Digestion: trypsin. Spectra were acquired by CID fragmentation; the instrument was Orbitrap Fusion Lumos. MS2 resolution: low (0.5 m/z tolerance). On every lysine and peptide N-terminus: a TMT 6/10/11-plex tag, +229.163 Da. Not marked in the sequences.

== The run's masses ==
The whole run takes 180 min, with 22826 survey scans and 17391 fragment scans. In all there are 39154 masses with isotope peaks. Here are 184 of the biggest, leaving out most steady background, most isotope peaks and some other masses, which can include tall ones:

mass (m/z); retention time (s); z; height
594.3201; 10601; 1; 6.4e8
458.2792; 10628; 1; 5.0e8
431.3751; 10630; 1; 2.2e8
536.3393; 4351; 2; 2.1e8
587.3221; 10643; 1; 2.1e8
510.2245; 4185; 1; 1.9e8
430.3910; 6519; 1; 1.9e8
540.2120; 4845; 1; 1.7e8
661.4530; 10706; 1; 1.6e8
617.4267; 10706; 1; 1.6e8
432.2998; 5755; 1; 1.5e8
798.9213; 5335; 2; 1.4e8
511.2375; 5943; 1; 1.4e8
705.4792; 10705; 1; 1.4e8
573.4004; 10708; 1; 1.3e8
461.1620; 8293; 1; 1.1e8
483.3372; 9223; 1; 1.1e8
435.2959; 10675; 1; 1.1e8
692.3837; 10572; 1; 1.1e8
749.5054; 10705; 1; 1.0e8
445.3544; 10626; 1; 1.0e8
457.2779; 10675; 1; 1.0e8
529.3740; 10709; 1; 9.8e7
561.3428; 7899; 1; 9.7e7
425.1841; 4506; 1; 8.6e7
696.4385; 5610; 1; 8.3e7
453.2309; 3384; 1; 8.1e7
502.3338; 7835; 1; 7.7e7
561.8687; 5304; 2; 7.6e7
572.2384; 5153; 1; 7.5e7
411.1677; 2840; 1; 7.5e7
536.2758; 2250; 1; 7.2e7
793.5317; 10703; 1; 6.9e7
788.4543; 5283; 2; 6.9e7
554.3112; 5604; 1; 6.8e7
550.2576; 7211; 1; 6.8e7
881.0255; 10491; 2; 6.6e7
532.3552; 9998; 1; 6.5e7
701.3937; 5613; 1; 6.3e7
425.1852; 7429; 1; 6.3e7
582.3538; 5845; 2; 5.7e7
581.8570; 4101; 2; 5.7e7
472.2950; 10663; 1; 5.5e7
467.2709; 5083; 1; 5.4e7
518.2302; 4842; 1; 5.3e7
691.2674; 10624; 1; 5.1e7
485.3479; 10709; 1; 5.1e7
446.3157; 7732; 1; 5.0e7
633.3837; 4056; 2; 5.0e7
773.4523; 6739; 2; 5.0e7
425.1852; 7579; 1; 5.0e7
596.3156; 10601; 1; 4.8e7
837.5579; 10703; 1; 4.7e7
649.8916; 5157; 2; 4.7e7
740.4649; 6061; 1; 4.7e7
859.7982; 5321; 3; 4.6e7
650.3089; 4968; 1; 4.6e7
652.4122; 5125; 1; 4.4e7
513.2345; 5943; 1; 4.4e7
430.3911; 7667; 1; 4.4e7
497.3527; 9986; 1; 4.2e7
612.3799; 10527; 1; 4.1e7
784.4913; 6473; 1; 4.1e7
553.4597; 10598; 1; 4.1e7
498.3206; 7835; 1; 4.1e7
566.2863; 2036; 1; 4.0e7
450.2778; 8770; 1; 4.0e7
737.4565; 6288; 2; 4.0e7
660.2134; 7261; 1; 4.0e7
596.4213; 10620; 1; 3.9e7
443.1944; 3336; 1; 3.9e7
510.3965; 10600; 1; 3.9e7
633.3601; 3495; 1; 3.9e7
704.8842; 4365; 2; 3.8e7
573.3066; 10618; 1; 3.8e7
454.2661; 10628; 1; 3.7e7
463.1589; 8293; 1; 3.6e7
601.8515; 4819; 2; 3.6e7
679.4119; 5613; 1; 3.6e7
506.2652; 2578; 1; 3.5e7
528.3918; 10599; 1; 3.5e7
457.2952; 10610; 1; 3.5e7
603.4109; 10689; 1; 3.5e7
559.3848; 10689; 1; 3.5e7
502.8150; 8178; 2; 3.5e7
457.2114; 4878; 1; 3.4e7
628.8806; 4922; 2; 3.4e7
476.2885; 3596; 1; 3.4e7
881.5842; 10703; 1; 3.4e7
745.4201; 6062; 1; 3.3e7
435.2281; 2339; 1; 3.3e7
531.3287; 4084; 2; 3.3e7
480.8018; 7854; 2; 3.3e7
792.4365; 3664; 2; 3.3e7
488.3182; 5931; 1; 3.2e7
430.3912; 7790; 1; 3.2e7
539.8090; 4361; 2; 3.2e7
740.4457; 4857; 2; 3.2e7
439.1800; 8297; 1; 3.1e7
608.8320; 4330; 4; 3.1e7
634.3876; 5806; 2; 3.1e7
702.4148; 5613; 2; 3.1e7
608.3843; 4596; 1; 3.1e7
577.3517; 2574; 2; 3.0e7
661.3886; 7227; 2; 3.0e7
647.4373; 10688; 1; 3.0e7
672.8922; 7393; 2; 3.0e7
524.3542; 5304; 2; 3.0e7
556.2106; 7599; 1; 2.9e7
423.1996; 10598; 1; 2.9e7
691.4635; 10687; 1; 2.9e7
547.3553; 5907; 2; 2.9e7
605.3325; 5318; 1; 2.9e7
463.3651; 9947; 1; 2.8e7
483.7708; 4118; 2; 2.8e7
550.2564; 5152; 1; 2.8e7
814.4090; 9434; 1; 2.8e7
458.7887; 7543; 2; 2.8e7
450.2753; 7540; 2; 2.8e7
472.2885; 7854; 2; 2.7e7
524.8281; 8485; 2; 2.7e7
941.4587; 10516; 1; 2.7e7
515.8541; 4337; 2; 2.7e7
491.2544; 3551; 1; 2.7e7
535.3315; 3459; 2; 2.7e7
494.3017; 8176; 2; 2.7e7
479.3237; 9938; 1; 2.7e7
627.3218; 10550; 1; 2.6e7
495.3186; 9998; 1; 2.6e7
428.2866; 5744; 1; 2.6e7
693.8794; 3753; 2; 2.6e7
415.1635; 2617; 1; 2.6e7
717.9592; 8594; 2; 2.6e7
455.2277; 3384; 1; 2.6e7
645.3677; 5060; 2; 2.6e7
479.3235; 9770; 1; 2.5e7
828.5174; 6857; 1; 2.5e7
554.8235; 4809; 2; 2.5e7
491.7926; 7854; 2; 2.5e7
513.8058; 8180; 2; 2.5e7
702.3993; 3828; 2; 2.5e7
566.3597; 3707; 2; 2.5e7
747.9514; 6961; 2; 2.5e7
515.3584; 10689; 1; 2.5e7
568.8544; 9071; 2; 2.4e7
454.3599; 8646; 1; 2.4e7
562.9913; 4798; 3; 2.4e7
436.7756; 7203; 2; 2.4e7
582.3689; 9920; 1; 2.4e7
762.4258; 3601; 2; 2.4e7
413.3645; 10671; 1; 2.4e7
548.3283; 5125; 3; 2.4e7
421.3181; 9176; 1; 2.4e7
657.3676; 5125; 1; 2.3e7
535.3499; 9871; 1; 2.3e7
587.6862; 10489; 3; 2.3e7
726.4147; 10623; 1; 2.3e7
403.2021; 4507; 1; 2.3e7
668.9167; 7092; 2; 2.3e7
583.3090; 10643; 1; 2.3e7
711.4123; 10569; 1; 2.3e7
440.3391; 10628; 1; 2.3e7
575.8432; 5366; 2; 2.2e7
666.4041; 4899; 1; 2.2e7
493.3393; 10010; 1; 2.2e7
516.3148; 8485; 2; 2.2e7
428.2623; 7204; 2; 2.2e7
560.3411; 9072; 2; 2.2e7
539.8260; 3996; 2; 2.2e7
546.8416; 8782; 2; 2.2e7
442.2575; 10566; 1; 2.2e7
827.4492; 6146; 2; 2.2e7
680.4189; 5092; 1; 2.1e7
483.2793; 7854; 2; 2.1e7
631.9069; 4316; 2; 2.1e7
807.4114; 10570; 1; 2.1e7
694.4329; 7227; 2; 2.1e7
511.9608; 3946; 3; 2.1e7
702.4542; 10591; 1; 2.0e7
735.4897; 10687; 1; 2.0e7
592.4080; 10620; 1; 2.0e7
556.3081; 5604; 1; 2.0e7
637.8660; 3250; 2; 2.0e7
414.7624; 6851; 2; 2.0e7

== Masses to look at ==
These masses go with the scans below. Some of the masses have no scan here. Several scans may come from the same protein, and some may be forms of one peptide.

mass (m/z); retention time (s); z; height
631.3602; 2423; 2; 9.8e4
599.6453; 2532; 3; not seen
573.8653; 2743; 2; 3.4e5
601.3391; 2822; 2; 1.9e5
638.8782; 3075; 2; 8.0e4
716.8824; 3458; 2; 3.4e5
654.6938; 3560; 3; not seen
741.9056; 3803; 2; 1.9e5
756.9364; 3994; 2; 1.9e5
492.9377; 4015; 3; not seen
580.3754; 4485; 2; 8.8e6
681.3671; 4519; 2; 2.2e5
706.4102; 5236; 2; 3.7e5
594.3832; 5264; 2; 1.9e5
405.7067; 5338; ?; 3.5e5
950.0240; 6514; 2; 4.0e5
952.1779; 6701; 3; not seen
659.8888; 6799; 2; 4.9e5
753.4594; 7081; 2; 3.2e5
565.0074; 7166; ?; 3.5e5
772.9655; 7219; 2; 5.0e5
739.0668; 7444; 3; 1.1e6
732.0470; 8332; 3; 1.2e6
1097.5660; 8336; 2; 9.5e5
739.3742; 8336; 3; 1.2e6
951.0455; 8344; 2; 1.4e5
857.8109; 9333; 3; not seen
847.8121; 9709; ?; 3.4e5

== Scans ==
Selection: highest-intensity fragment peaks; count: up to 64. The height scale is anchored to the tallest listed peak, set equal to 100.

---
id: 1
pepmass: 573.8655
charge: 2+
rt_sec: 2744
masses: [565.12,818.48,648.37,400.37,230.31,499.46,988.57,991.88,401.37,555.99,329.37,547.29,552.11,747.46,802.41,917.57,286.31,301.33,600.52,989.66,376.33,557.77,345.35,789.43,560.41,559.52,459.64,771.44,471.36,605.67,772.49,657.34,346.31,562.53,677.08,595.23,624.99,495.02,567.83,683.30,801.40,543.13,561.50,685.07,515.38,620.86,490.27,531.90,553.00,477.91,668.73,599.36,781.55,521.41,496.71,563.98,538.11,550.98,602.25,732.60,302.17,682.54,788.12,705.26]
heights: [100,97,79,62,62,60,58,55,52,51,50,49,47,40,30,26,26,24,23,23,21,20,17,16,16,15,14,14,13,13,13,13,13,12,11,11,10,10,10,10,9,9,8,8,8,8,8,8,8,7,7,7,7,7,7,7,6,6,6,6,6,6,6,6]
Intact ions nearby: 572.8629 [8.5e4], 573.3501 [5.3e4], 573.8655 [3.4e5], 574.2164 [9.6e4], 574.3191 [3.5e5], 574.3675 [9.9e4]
Match: VAVTGNK
Confidence in the match: confident
Explained peaks: 301.33 [a1], 329.37 [b1], 376.33 [y1], 400.37 [b2], 471.36 [a3], 490.27 [y2], 499.46 [b3], 547.29 [y3], 565.12 [prec-18^2], 600.52 [b4], 648.37 [y4], 657.34 [b5], 747.46 [y5], 771.44 [b6], 818.48 [y6]

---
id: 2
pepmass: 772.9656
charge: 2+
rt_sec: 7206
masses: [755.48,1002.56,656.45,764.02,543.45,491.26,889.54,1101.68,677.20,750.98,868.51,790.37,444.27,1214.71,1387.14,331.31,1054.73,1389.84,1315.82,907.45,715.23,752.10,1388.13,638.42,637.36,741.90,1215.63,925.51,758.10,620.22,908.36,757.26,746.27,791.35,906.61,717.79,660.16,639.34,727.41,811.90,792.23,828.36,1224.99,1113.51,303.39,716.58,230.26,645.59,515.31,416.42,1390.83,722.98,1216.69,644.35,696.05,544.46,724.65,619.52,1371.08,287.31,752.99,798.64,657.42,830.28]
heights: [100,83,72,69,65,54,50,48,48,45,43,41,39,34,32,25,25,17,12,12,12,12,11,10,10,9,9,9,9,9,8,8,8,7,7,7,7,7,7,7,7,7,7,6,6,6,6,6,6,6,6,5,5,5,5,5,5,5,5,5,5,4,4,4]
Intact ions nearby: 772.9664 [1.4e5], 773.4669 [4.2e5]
Match: TLVLVIGESTQR
Confidence in the match: confident
Explained peaks: 331.31 [b1], 416.42 [a2], 444.27 [b2], 491.26 [y4], 515.31 [a3], 543.45 [b3], 544.46 [b3 13C], 620.22 [y5], 638.42 [b4-18], 656.45 [b4], 657.42 [b4 13C], 660.16 [y6-17], 677.20 [y6], 727.41 [a5], 755.48 [b5], 764.02 [prec-18^2], 790.37 [y7], 791.35 [y7 13C], 868.51 [b6], 889.54 [y8], 907.45 [b7-18], 908.36 [b7-18 13C], 925.51 [b7], 1002.56 [y9], 1054.73 [b8], 1101.68 [y10], 1214.71 [y11], 1215.63 [y11 13C]

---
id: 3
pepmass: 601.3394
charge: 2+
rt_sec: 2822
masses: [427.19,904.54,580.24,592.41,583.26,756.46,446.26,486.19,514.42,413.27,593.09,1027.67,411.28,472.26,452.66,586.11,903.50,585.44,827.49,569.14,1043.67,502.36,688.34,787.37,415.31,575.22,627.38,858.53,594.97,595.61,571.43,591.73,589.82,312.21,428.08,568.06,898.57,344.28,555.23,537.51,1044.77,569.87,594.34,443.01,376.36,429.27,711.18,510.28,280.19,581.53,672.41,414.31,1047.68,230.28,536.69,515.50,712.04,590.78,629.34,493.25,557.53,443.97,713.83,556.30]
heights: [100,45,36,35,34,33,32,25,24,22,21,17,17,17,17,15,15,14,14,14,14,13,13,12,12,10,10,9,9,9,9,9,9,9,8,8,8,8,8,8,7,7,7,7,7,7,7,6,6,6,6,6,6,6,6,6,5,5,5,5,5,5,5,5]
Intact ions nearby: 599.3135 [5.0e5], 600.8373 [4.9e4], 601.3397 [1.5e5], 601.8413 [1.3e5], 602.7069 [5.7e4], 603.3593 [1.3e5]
Match: NAVIEAAER
Confidence in the match: confident
Explained peaks: 344.28 [b1], 415.31 [b2], 446.26 [y4], 486.19 [a3], 514.42 [b3], 515.50 [b3 13C], 575.22 [y5], 592.41 [prec-18^2], 627.38 [b4], 688.34 [y6], 756.46 [b5], 787.37 [y7], 827.49 [b6], 858.53 [y8], 898.57 [b7], 1027.67 [b8]

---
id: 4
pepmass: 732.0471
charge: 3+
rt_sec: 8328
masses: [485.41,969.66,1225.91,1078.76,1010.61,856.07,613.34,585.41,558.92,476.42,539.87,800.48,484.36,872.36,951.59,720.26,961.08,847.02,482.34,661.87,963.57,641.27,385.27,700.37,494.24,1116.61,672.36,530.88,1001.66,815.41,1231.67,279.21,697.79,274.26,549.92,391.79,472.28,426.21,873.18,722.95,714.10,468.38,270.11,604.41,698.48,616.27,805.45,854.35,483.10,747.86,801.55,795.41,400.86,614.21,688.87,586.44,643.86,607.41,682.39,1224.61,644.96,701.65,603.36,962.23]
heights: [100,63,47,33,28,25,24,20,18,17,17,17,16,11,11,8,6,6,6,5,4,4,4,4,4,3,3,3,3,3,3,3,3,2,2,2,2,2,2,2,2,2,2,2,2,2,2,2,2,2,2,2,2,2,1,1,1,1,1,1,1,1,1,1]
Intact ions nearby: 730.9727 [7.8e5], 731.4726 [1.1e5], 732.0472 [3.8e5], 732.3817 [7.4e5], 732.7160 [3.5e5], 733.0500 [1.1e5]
Match: ELLSQYDFPGDDTPIVR
Confidence in the match: confident
Explained peaks: 274.26 [y2], 472.28 [b2], 476.42 [y9-18^2], 482.34 [b6^2], 484.36 [y4], 485.41 [y9^2], 539.87 [b7^2], 549.92 [y10-18^2], 558.92 [y10^2], 585.41 [y5 or b3], 613.34 [b8^2], 661.87 [b9^2], 672.36 [b4], 697.79 [y12^2], 700.37 [y6], 800.48 [b5], 801.55 [b5 13C], 815.41 [y7], 847.02 [b13-18^2], 856.07 [b13^2], 872.36 [y8], 873.18 [y8 13C], 961.08 [b15^2], 963.57 [b6], 969.66 [y9], 1001.66 [b16-18^2], 1010.61 [b16^2], 1078.76 [b7], 1116.61 [y10], 1231.67 [y11]

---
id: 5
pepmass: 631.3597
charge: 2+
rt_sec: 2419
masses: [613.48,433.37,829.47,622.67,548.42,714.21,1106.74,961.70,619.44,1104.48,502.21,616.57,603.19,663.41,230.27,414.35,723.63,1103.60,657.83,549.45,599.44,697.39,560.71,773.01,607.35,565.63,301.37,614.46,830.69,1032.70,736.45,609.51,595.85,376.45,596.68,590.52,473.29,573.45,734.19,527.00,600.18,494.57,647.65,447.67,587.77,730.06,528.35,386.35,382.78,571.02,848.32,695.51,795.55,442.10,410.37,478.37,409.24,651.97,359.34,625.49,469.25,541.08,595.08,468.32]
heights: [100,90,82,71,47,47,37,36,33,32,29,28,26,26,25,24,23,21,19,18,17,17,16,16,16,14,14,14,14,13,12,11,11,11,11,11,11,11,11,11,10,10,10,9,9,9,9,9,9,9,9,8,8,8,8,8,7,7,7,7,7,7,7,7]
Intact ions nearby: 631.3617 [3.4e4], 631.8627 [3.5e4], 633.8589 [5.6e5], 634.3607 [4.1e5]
Match: ALNADDGK
Confidence in the match: confident
Explained peaks: 301.37 [b1], 359.34 [y1-17], 376.45 [y1], 386.35 [a2], 414.35 [b2], 433.37 [y2], 528.35 [b3], 548.42 [y3], 549.45 [y3 13C], 599.44 [b4], 622.67 [prec-18^2], 663.41 [y4], 697.39 [b5-17], 829.47 [b6], 961.70 [y7]

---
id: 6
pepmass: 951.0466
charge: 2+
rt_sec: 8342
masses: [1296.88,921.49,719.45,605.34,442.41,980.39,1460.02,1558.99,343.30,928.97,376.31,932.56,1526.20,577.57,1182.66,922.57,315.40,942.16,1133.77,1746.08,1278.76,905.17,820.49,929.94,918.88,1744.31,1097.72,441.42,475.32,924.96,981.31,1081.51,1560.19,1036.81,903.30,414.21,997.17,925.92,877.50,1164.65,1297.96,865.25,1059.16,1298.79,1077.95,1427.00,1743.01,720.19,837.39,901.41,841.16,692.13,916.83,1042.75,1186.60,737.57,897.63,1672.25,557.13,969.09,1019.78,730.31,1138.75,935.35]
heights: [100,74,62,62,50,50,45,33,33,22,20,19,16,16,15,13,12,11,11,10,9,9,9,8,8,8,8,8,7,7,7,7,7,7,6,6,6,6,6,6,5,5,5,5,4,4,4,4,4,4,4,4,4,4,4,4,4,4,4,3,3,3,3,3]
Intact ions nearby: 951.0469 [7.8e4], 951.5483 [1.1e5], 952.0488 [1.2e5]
Match: IVYPYDTTPFVK
Confidence in the match: confident
Explained peaks: 315.40 [a1], 343.30 [b1], 376.31 [y1], 414.21 [a2], 442.41 [b2], 475.32 [y2], 577.57 [a3], 605.34 [b3], 719.45 [y4], 820.49 [y5], 921.49 [y6], 922.57 [y6 13C], 942.16 [prec-18^2], 980.39 [b6], 981.31 [b6 13C], 1036.81 [y7], 1081.51 [b7], 1164.65 [b8-18], 1182.66 [b8], 1278.76 [y9-18], 1296.88 [y9], 1297.96 [y9 13C], 1427.00 [b10], 1460.02 [y10], 1558.99 [y11], 1560.19 [y11 13C]

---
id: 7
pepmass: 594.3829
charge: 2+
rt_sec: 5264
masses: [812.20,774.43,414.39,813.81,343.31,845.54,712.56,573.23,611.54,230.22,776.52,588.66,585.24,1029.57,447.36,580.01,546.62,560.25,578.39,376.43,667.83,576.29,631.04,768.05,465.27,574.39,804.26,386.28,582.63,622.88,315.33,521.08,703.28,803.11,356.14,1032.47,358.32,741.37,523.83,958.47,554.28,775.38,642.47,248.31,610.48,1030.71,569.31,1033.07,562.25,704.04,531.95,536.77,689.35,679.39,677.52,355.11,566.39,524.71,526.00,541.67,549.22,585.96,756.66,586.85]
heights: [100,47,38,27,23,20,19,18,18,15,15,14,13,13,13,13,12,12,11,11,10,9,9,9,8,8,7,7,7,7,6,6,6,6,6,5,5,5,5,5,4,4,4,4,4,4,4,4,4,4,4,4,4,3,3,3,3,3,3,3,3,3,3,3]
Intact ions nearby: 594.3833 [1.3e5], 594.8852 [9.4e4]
Match: LAPVMAK
Confidence in the match: confident
Explained peaks: 315.33 [a1], 343.31 [b1], 358.32 [y1-18], 376.43 [y1], 386.28 [a2], 414.39 [b2], 447.36 [y2], 578.39 [y3], 585.24 [prec-18^2], 610.48 [b4], 677.52 [y4], 741.37 [b5], 774.43 [y5], 775.38 [y5 13C], 845.54 [y6]

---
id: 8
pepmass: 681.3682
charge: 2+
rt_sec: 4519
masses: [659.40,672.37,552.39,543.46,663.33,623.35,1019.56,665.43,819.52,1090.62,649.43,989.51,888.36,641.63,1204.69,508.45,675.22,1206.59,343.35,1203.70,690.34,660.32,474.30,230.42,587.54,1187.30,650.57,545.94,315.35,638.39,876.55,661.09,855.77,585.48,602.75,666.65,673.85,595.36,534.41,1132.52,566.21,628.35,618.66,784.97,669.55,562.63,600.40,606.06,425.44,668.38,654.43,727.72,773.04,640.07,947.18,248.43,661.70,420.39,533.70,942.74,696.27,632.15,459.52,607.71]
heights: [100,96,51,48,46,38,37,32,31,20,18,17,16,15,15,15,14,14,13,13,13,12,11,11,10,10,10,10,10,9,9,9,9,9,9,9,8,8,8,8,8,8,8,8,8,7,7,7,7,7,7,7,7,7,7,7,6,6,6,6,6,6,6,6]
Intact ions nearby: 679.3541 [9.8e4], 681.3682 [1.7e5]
Match: IMSEEGLTPR
Confidence in the match: confident
Explained peaks: 315.35 [a1], 343.35 [b1], 474.30 [b2], 543.46 [y5], 654.43 [y6-18], 690.34 [b4], 819.52 [b5], 876.55 [b6], 888.36 [y8], 989.51 [b7], 1019.56 [y9], 1090.62 [b8]

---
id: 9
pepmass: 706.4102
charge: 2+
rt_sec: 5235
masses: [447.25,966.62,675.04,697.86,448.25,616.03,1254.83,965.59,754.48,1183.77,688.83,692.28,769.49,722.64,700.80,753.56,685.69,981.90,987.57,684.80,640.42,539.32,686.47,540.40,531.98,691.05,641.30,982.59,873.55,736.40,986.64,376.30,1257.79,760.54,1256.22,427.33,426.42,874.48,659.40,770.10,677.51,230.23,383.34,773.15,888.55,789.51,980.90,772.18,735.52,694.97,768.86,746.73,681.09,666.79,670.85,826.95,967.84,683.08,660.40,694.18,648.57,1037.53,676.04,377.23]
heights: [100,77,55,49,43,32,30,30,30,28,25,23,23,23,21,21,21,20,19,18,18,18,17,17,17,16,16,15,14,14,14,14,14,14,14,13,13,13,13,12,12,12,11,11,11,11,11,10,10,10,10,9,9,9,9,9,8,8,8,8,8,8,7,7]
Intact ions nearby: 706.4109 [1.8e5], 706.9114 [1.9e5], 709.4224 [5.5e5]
Match: PVITLPDGSQR
Confidence in the match: confident
Explained peaks: 426.42 [b2], 447.25 [y4], 539.32 [b3], 640.42 [b4], 659.40 [y6], 735.52 [b5-18], 753.56 [b5], 873.55 [y8], 965.59 [b7], 986.64 [y9]

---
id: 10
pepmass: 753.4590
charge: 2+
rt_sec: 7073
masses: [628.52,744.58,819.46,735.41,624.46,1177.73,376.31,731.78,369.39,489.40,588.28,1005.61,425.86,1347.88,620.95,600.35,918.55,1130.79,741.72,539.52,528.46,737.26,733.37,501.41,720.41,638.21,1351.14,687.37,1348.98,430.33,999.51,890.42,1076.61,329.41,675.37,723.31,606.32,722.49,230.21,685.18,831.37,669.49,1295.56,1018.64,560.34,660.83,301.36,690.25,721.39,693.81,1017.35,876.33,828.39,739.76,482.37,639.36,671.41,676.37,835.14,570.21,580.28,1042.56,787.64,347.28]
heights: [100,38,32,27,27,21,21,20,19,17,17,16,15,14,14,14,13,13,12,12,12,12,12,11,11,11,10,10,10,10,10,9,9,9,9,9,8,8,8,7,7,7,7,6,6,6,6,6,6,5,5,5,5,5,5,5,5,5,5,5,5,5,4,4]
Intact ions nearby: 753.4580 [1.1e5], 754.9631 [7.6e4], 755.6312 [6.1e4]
Match: VTASVGSWIK
Confidence in the match: confident
Explained peaks: 301.36 [a1], 329.41 [b1], 376.31 [y1], 430.33 [b2], 489.40 [y2], 501.41 [b3], 560.34 [a4], 570.21 [b4-18], 588.28 [b4], 669.49 [b5-18], 675.37 [y3], 676.37 [y3 13C], 687.37 [b5], 819.46 [y5], 831.37 [b7], 918.55 [y6], 999.51 [b8-18], 1005.61 [y7], 1076.61 [y8], 1130.79 [b9], 1177.73 [y9]

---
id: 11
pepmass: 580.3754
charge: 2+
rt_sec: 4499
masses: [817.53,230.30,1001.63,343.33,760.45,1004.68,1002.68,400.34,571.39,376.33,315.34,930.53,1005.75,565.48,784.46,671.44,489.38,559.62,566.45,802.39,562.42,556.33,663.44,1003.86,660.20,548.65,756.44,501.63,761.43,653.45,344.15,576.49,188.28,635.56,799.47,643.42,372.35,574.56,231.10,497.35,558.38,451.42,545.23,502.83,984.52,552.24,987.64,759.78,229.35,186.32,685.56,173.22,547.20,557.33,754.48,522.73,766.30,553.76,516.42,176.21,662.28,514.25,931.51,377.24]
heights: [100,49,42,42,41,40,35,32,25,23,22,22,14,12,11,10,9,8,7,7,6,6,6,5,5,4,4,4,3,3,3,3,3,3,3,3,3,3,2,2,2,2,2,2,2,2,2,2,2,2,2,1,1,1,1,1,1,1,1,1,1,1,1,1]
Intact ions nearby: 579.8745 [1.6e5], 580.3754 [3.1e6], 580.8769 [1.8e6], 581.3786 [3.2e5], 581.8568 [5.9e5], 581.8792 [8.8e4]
Match: LGPSSLK
Confidence in the match: confident
Explained peaks: 315.34 [a1], 343.33 [b1], 372.35 [a2], 376.33 [y1], 377.24 [y1 13C], 400.34 [b2], 489.38 [y2], 497.35 [b3], 556.33 [a4], 558.38 [y3-18], 571.39 [prec-18^2], 576.49 [y3], 643.42 [a5], 653.45 [b5-18], 663.44 [y4], 671.44 [b5], 756.44 [a6], 760.45 [y5], 761.43 [y5 13C], 784.46 [b6], 799.47 [y6-18], 817.53 [y6]

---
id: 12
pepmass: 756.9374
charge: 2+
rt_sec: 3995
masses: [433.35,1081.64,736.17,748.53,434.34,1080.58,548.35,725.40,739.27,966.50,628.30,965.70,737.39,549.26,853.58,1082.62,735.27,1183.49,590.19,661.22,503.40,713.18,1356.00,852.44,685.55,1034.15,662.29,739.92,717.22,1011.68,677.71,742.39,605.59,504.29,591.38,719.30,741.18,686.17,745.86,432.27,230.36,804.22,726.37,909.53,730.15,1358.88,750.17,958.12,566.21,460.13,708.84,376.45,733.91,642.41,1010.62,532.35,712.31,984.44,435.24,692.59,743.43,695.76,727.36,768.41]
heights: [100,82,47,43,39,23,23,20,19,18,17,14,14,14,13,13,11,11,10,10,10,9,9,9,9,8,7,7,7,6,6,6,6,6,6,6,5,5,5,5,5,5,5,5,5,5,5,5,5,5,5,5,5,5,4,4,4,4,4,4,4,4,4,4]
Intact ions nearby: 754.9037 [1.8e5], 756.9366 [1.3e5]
Match: TTASYVIN(deam)GK
Confidence in the match: confident
Explained peaks: 376.45 [y1], 432.27 [b2], 433.35 [y2], 434.34 [y2 13C], 503.40 [b3], 548.35 [y3], 590.19 [b4], 725.40 [a5], 735.27 [b5-18], 852.44 [b6], 965.70 [b7], 1010.62 [y7], 1080.58 [b8], 1081.64 [y8], 1082.62 [y8 13C]

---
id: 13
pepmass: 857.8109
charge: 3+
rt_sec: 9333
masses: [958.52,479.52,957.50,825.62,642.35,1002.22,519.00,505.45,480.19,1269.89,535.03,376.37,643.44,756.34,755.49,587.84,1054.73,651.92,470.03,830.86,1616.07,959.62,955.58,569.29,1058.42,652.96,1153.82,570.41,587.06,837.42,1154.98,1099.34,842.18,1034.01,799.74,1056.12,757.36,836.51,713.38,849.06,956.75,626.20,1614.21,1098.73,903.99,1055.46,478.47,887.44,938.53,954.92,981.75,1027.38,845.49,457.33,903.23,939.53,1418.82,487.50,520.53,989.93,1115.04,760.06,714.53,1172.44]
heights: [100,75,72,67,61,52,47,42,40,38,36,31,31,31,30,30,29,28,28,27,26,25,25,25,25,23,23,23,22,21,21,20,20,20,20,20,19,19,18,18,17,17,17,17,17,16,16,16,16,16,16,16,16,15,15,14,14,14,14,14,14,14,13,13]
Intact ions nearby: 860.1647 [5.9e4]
Match: ILIGEVTVVDESEPFAHEK picked at isotope +1
Confidence in the match: confident
Explained peaks: 376.37 [y1], 478.47 [b7^2], 479.52 [y6^2], 505.45 [y2], 569.29 [b3], 642.35 [y3], 643.44 [y3 13C], 651.92 [y9^2], 713.38 [y4], 755.49 [b5], 836.51 [b6-18], 955.58 [b7], 956.75 [b7 13C], 957.50 [y6], 1034.01 [b17^2], 1054.73 [b8], 1058.42 [y17^2], 1115.04 [y18^2], 1153.82 [b9], 1154.98 [b9 13C]

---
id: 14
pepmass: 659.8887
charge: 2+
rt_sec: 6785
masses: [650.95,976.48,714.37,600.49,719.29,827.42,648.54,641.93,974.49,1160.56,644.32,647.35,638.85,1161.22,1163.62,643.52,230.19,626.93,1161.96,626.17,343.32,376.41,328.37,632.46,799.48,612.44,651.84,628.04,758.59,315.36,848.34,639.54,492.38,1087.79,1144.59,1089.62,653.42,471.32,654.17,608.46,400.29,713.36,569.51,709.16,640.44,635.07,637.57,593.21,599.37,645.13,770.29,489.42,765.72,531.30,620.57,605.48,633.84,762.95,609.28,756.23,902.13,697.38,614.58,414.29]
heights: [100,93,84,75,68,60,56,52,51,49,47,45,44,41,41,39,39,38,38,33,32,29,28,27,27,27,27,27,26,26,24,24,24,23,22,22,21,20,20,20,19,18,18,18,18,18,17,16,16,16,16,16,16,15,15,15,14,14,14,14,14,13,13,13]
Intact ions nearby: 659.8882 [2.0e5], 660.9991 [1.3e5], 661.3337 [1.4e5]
Match: LGAENIFLGR
Confidence in the match: confident
Explained peaks: 315.36 [a1], 343.32 [b1], 400.29 [b2], 471.32 [b3], 492.38 [y4], 605.48 [y5], 650.95 [prec-18^2], 697.38 [b5-17], 714.37 [b5], 719.29 [y6], 799.48 [a6], 827.42 [b6], 848.34 [y7], 974.49 [b7], 976.48 [y9], 1144.59 [b9]

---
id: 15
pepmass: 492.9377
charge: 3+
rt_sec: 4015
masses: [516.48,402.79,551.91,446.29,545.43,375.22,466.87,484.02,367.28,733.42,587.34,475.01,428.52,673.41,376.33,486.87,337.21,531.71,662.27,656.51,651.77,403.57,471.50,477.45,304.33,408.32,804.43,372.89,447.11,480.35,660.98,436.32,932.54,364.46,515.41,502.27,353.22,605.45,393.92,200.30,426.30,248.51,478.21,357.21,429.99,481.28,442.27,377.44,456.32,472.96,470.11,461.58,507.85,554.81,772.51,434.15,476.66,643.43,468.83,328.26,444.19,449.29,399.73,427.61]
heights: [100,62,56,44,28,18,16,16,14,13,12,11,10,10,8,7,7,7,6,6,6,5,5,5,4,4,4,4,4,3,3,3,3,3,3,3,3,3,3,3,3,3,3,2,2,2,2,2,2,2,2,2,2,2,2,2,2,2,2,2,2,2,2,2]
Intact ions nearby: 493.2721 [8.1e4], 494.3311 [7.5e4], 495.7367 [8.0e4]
Match: STPFAAQVAAER
Confidence in the match: confident
Explained peaks: 304.33 [y2], 337.21 [y6^2], 357.21 [y3-18], 367.28 [b5^2], 372.89 [y7^2], 375.22 [y3], 402.79 [b6^2], 408.32 [y8^2], 446.29 [y4], 447.11 [y4 13C], 466.87 [b7^2], 515.41 [b3], 516.48 [b8^2], 545.43 [y5], 551.91 [b9^2], 587.34 [b10^2], 673.41 [y6], 733.42 [b5], 804.43 [b6], 932.54 [b7]

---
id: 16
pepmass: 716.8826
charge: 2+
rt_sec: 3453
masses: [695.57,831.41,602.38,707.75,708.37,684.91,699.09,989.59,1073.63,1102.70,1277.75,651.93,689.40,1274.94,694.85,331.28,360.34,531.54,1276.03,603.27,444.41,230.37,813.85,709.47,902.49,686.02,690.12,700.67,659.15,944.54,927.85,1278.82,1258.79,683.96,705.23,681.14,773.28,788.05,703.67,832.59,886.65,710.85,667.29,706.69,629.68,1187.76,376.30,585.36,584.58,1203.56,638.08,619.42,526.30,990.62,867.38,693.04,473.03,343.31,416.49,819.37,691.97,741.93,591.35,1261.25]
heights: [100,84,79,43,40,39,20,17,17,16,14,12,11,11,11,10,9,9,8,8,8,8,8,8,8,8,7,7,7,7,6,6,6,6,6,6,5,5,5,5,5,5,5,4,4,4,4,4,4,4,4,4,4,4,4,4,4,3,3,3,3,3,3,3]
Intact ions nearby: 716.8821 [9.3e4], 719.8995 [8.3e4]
Match: TISANDLENAR
Confidence in the match: confident
Explained peaks: 331.28 [b1], 343.31 [y3-17], 360.34 [y3], 444.41 [b2], 531.54 [b3], 602.38 [y5 or b4], 707.75 [prec-18^2], 831.41 [y7], 832.59 [y7 13C], 902.49 [y8], 944.54 [b7], 989.59 [y9], 990.62 [y9 13C], 1073.63 [b8], 1102.70 [y10], 1187.76 [b9], 1258.79 [b10]

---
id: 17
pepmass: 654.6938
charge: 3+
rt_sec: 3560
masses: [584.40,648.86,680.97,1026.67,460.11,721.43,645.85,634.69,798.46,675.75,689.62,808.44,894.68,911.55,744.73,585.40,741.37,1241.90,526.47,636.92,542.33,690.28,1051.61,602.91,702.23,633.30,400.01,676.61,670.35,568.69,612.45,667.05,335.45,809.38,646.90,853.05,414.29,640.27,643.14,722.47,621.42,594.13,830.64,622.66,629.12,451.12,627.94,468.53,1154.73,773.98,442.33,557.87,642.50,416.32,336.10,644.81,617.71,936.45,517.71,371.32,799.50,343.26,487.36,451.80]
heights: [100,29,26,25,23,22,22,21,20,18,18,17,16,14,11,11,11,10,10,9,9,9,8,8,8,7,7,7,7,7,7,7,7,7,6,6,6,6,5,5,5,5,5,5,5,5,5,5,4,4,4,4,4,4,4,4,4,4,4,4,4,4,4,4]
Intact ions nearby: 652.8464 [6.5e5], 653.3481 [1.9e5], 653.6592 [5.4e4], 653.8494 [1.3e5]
Match: LAQQAGIDQSHPALQR
Confidence in the match: confident
Explained peaks: 343.26 [b1], 414.29 [b2], 416.32 [y3], 487.36 [y4], 526.47 [y9^2], 542.33 [b3], 584.40 [y5], 585.40 [y5 13C], 621.42 [b10^2], 648.86 [prec-18^3], 670.35 [b4], 680.97 [b11-18^2], 690.28 [b11^2], 721.43 [y6], 722.47 [y6 13C], 741.37 [b5], 773.98 [b13^2], 798.46 [b6], 799.50 [b6 13C], 808.44 [y7], 809.38 [y7 13C], 830.64 [b14^2], 894.68 [b15^2], 911.55 [b7], 936.45 [y8], 1026.67 [b8], 1051.61 [y9], 1154.73 [b9]

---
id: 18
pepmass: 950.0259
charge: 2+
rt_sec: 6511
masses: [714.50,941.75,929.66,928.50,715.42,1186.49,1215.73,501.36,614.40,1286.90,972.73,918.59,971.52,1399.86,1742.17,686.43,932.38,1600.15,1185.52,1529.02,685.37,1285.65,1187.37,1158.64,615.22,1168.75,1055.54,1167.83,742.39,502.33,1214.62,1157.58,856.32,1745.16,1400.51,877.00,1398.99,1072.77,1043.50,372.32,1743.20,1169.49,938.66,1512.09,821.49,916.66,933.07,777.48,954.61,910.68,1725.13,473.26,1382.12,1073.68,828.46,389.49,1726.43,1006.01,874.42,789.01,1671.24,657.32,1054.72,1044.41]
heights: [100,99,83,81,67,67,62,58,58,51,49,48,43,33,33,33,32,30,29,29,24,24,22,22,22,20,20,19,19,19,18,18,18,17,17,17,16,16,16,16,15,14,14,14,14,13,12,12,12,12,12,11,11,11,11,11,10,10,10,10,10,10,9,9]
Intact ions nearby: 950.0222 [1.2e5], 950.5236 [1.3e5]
Match: AAELAGNDTIPVEITR
Confidence in the match: confident
Explained peaks: 372.32 [b2], 473.26 [a3], 501.36 [b3], 502.33 [b3 13C], 614.40 [b4], 615.22 [b4 13C], 657.32 [a5], 685.37 [b5], 714.50 [y6], 742.39 [b6], 828.46 [a7], 856.32 [b7], 928.50 [y8], 971.52 [b8], 1043.50 [y9], 1044.41 [y9 13C], 1055.54 [b9-17], 1157.58 [y10], 1185.52 [b10], 1214.62 [y11], 1285.65 [y12]

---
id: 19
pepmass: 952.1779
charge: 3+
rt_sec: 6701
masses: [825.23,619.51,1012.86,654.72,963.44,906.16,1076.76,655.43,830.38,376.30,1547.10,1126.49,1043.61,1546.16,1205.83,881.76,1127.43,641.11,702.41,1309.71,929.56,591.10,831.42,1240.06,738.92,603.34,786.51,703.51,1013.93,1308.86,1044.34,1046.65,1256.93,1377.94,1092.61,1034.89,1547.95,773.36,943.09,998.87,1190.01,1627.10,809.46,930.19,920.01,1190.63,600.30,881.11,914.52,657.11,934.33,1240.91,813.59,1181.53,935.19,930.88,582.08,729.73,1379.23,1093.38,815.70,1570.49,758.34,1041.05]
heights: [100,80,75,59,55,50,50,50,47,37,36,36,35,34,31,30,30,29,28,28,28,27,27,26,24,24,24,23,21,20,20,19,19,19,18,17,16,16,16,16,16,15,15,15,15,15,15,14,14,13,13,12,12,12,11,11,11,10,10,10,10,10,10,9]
Match: LAGEGEAGEHGAPAGDLYVQVQVK picked at isotope +1
Confidence in the match: confident
Explained peaks: 376.30 [y1], 591.10 [b10^2], 600.30 [b4], 603.34 [y3], 619.51 [b11^2], 654.72 [b12^2], 702.41 [y4], 738.92 [b14^2], 773.36 [y12^2], 786.51 [b6], 809.46 [y13^2], 813.59 [y5-17], 825.23 [b16^2], 830.38 [y5], 831.42 [y5 13C], 881.76 [b17^2], 906.16 [y15^2], 914.52 [b8], 929.56 [y6], 963.44 [b18^2], 998.87 [y17^2], 1012.86 [b19^2], 1034.89 [y18^2], 1043.61 [b9], 1076.76 [b20^2], 1092.61 [y7], 1126.49 [b21^2], 1190.01 [b22^2], 1205.83 [y8], 1240.06 [b23^2], 1377.94 [y10], 1546.16 [y12], 1547.10 [y12 13C]

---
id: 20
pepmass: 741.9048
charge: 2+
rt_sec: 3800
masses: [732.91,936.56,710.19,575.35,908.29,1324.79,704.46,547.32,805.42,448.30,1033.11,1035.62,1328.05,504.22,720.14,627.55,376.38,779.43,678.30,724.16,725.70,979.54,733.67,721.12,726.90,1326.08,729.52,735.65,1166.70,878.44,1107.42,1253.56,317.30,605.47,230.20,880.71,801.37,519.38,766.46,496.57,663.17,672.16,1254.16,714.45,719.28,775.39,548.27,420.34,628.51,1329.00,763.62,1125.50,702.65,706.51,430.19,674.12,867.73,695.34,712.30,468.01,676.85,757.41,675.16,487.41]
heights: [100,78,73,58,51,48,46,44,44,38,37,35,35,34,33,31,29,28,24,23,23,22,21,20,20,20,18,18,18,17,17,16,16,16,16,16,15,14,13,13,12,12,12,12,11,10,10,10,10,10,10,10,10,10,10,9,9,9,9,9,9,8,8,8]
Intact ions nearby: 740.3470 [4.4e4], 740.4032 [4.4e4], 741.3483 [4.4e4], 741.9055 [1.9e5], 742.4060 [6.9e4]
Match: SMVMTEAQK
Confidence in the match: confident
Explained peaks: 317.30 [b1], 376.38 [y1], 420.34 [a2], 430.19 [b2-18], 448.30 [b2], 504.22 [y2], 519.38 [a3], 547.32 [b3], 548.27 [b3 13C], 575.35 [y3], 678.30 [b4], 704.46 [y4], 732.91 [prec-18^2], 779.43 [b5], 805.42 [y5], 936.56 [y6], 979.54 [b7], 1035.62 [y7], 1107.42 [b8], 1166.70 [y8]

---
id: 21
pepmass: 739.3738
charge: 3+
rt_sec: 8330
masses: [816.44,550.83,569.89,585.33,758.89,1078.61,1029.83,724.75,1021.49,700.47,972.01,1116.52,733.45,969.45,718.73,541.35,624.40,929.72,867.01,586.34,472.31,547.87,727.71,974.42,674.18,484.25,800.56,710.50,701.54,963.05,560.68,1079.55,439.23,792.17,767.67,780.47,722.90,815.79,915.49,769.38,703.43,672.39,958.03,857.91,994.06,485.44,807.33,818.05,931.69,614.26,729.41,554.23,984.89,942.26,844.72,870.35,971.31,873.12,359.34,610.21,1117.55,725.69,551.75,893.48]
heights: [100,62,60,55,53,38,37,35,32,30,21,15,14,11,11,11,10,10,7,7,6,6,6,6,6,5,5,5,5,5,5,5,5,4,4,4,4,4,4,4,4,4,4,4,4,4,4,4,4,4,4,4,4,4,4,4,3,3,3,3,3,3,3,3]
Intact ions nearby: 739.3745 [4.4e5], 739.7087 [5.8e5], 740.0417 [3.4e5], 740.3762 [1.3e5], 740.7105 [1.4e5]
Against scan 4, this peptide measures about 21.98 Da heavier. The peaks in common include scan 4's b2, b4, b5, y4, y6, y9 and y10. Moved by the same mass, divided by the ion's charge: scan 4's b8^2 to 624.40, b15^2 to 972.01, b16^2 to 1021.49.
Match: ELLSQYDFPGDDTPIVR, carrying a sodium ion in place of a proton (+21.982 Da) at an undetermined site
Confidence in the match: probable
Explained peaks: 472.31 [b2], 484.25 [y4], 585.33 [y5 or b3], 624.40 [b8^2], 672.39 [b4], 700.47 [y6], 701.54 [y6 13C], 733.45 [prec-18^3], 758.89 [b11^2], 800.56 [b5], 816.44 [y14^2 or b12^2], 929.72 [y16^2], 969.45 [y9], 972.01 [b15^2], 1021.49 [b16^2], 1116.52 [y10], 1117.55 [y10 13C]

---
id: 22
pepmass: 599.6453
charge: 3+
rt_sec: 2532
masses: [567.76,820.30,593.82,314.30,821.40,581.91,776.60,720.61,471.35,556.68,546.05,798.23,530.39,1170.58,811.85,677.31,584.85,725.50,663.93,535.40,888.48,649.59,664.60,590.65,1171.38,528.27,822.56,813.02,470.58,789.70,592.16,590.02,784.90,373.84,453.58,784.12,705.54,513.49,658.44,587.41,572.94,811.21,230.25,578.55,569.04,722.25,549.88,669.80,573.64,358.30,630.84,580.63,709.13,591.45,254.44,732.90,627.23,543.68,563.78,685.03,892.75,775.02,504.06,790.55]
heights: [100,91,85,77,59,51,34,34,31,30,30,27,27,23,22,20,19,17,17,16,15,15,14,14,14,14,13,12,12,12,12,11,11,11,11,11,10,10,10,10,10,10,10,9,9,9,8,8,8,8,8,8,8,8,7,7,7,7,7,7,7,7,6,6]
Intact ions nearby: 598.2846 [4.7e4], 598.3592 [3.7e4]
Match: QTAFSQYDRPQAR
Confidence in the match: confident
Explained peaks: 314.30 [y5^2], 358.30 [b1], 453.58 [y7^2], 471.35 [y4], 528.27 [b7^2], 530.39 [b3], 593.82 [prec-18^3], 627.23 [y5], 663.93 [b9^2], 669.80 [y11^2], 677.31 [b4], 720.61 [y12^2], 776.60 [b11^2], 811.85 [b12^2], 892.75 [b6], 1170.58 [b8], 1171.38 [b8 13C]

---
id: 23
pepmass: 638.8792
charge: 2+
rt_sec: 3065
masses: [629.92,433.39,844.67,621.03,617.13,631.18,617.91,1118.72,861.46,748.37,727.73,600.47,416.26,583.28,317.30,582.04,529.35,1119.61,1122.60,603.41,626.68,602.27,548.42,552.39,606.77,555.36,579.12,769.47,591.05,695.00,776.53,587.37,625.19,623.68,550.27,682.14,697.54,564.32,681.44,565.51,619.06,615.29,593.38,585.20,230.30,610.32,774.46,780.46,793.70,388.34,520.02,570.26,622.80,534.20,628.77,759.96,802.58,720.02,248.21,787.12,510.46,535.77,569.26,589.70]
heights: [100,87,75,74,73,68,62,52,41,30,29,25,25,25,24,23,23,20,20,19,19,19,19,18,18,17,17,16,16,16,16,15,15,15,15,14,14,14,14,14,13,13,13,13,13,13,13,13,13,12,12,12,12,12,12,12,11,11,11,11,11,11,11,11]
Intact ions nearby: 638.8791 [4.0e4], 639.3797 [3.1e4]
Match: SVIAEDGK
Confidence in the match: confident
Explained peaks: 317.30 [b1], 388.34 [a2], 416.26 [b2], 433.39 [y2], 529.35 [b3], 548.42 [y3], 600.47 [b4], 629.92 [prec-18^2], 748.37 [y5], 844.67 [b6], 861.46 [y6]

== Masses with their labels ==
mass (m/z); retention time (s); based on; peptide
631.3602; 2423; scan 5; ALNADDGK
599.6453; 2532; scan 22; QTAFSQYDRPQAR
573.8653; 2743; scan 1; VAVTGNK
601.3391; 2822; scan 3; NAVIEAAER
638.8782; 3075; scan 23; SVIAEDGK
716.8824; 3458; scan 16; TISANDLENAR
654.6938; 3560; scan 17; LAQQAGIDQSHPALQR
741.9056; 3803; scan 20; SMVMTEAQK
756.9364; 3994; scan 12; TTASYVIN(deam)GK
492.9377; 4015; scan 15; STPFAAQVAAER
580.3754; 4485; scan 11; LGPSSLK
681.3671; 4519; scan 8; IMSEEGLTPR
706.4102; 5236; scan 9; PVITLPDGSQR
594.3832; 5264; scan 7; LAPVMAK
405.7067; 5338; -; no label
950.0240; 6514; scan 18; AAELAGNDTIPVEITR
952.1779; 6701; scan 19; LAGEGEAGEHGAPAGDLYVQVQVK picked at isotope +1
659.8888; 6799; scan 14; LGAENIFLGR
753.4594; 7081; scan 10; VTASVGSWIK
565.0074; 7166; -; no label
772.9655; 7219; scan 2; TLVLVIGESTQR
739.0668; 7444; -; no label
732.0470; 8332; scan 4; ELLSQYDFPGDDTPIVR
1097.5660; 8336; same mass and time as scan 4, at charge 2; ELLSQYDFPGDDTPIVR
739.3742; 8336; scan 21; ELLSQYDFPGDDTPIVR plus a sodium ion in place of a proton (+21.982 Da), site not determined
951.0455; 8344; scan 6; IVYPYDTTPFVK
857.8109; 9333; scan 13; ILIGEVTVVDESEPFAHEK picked at isotope +1
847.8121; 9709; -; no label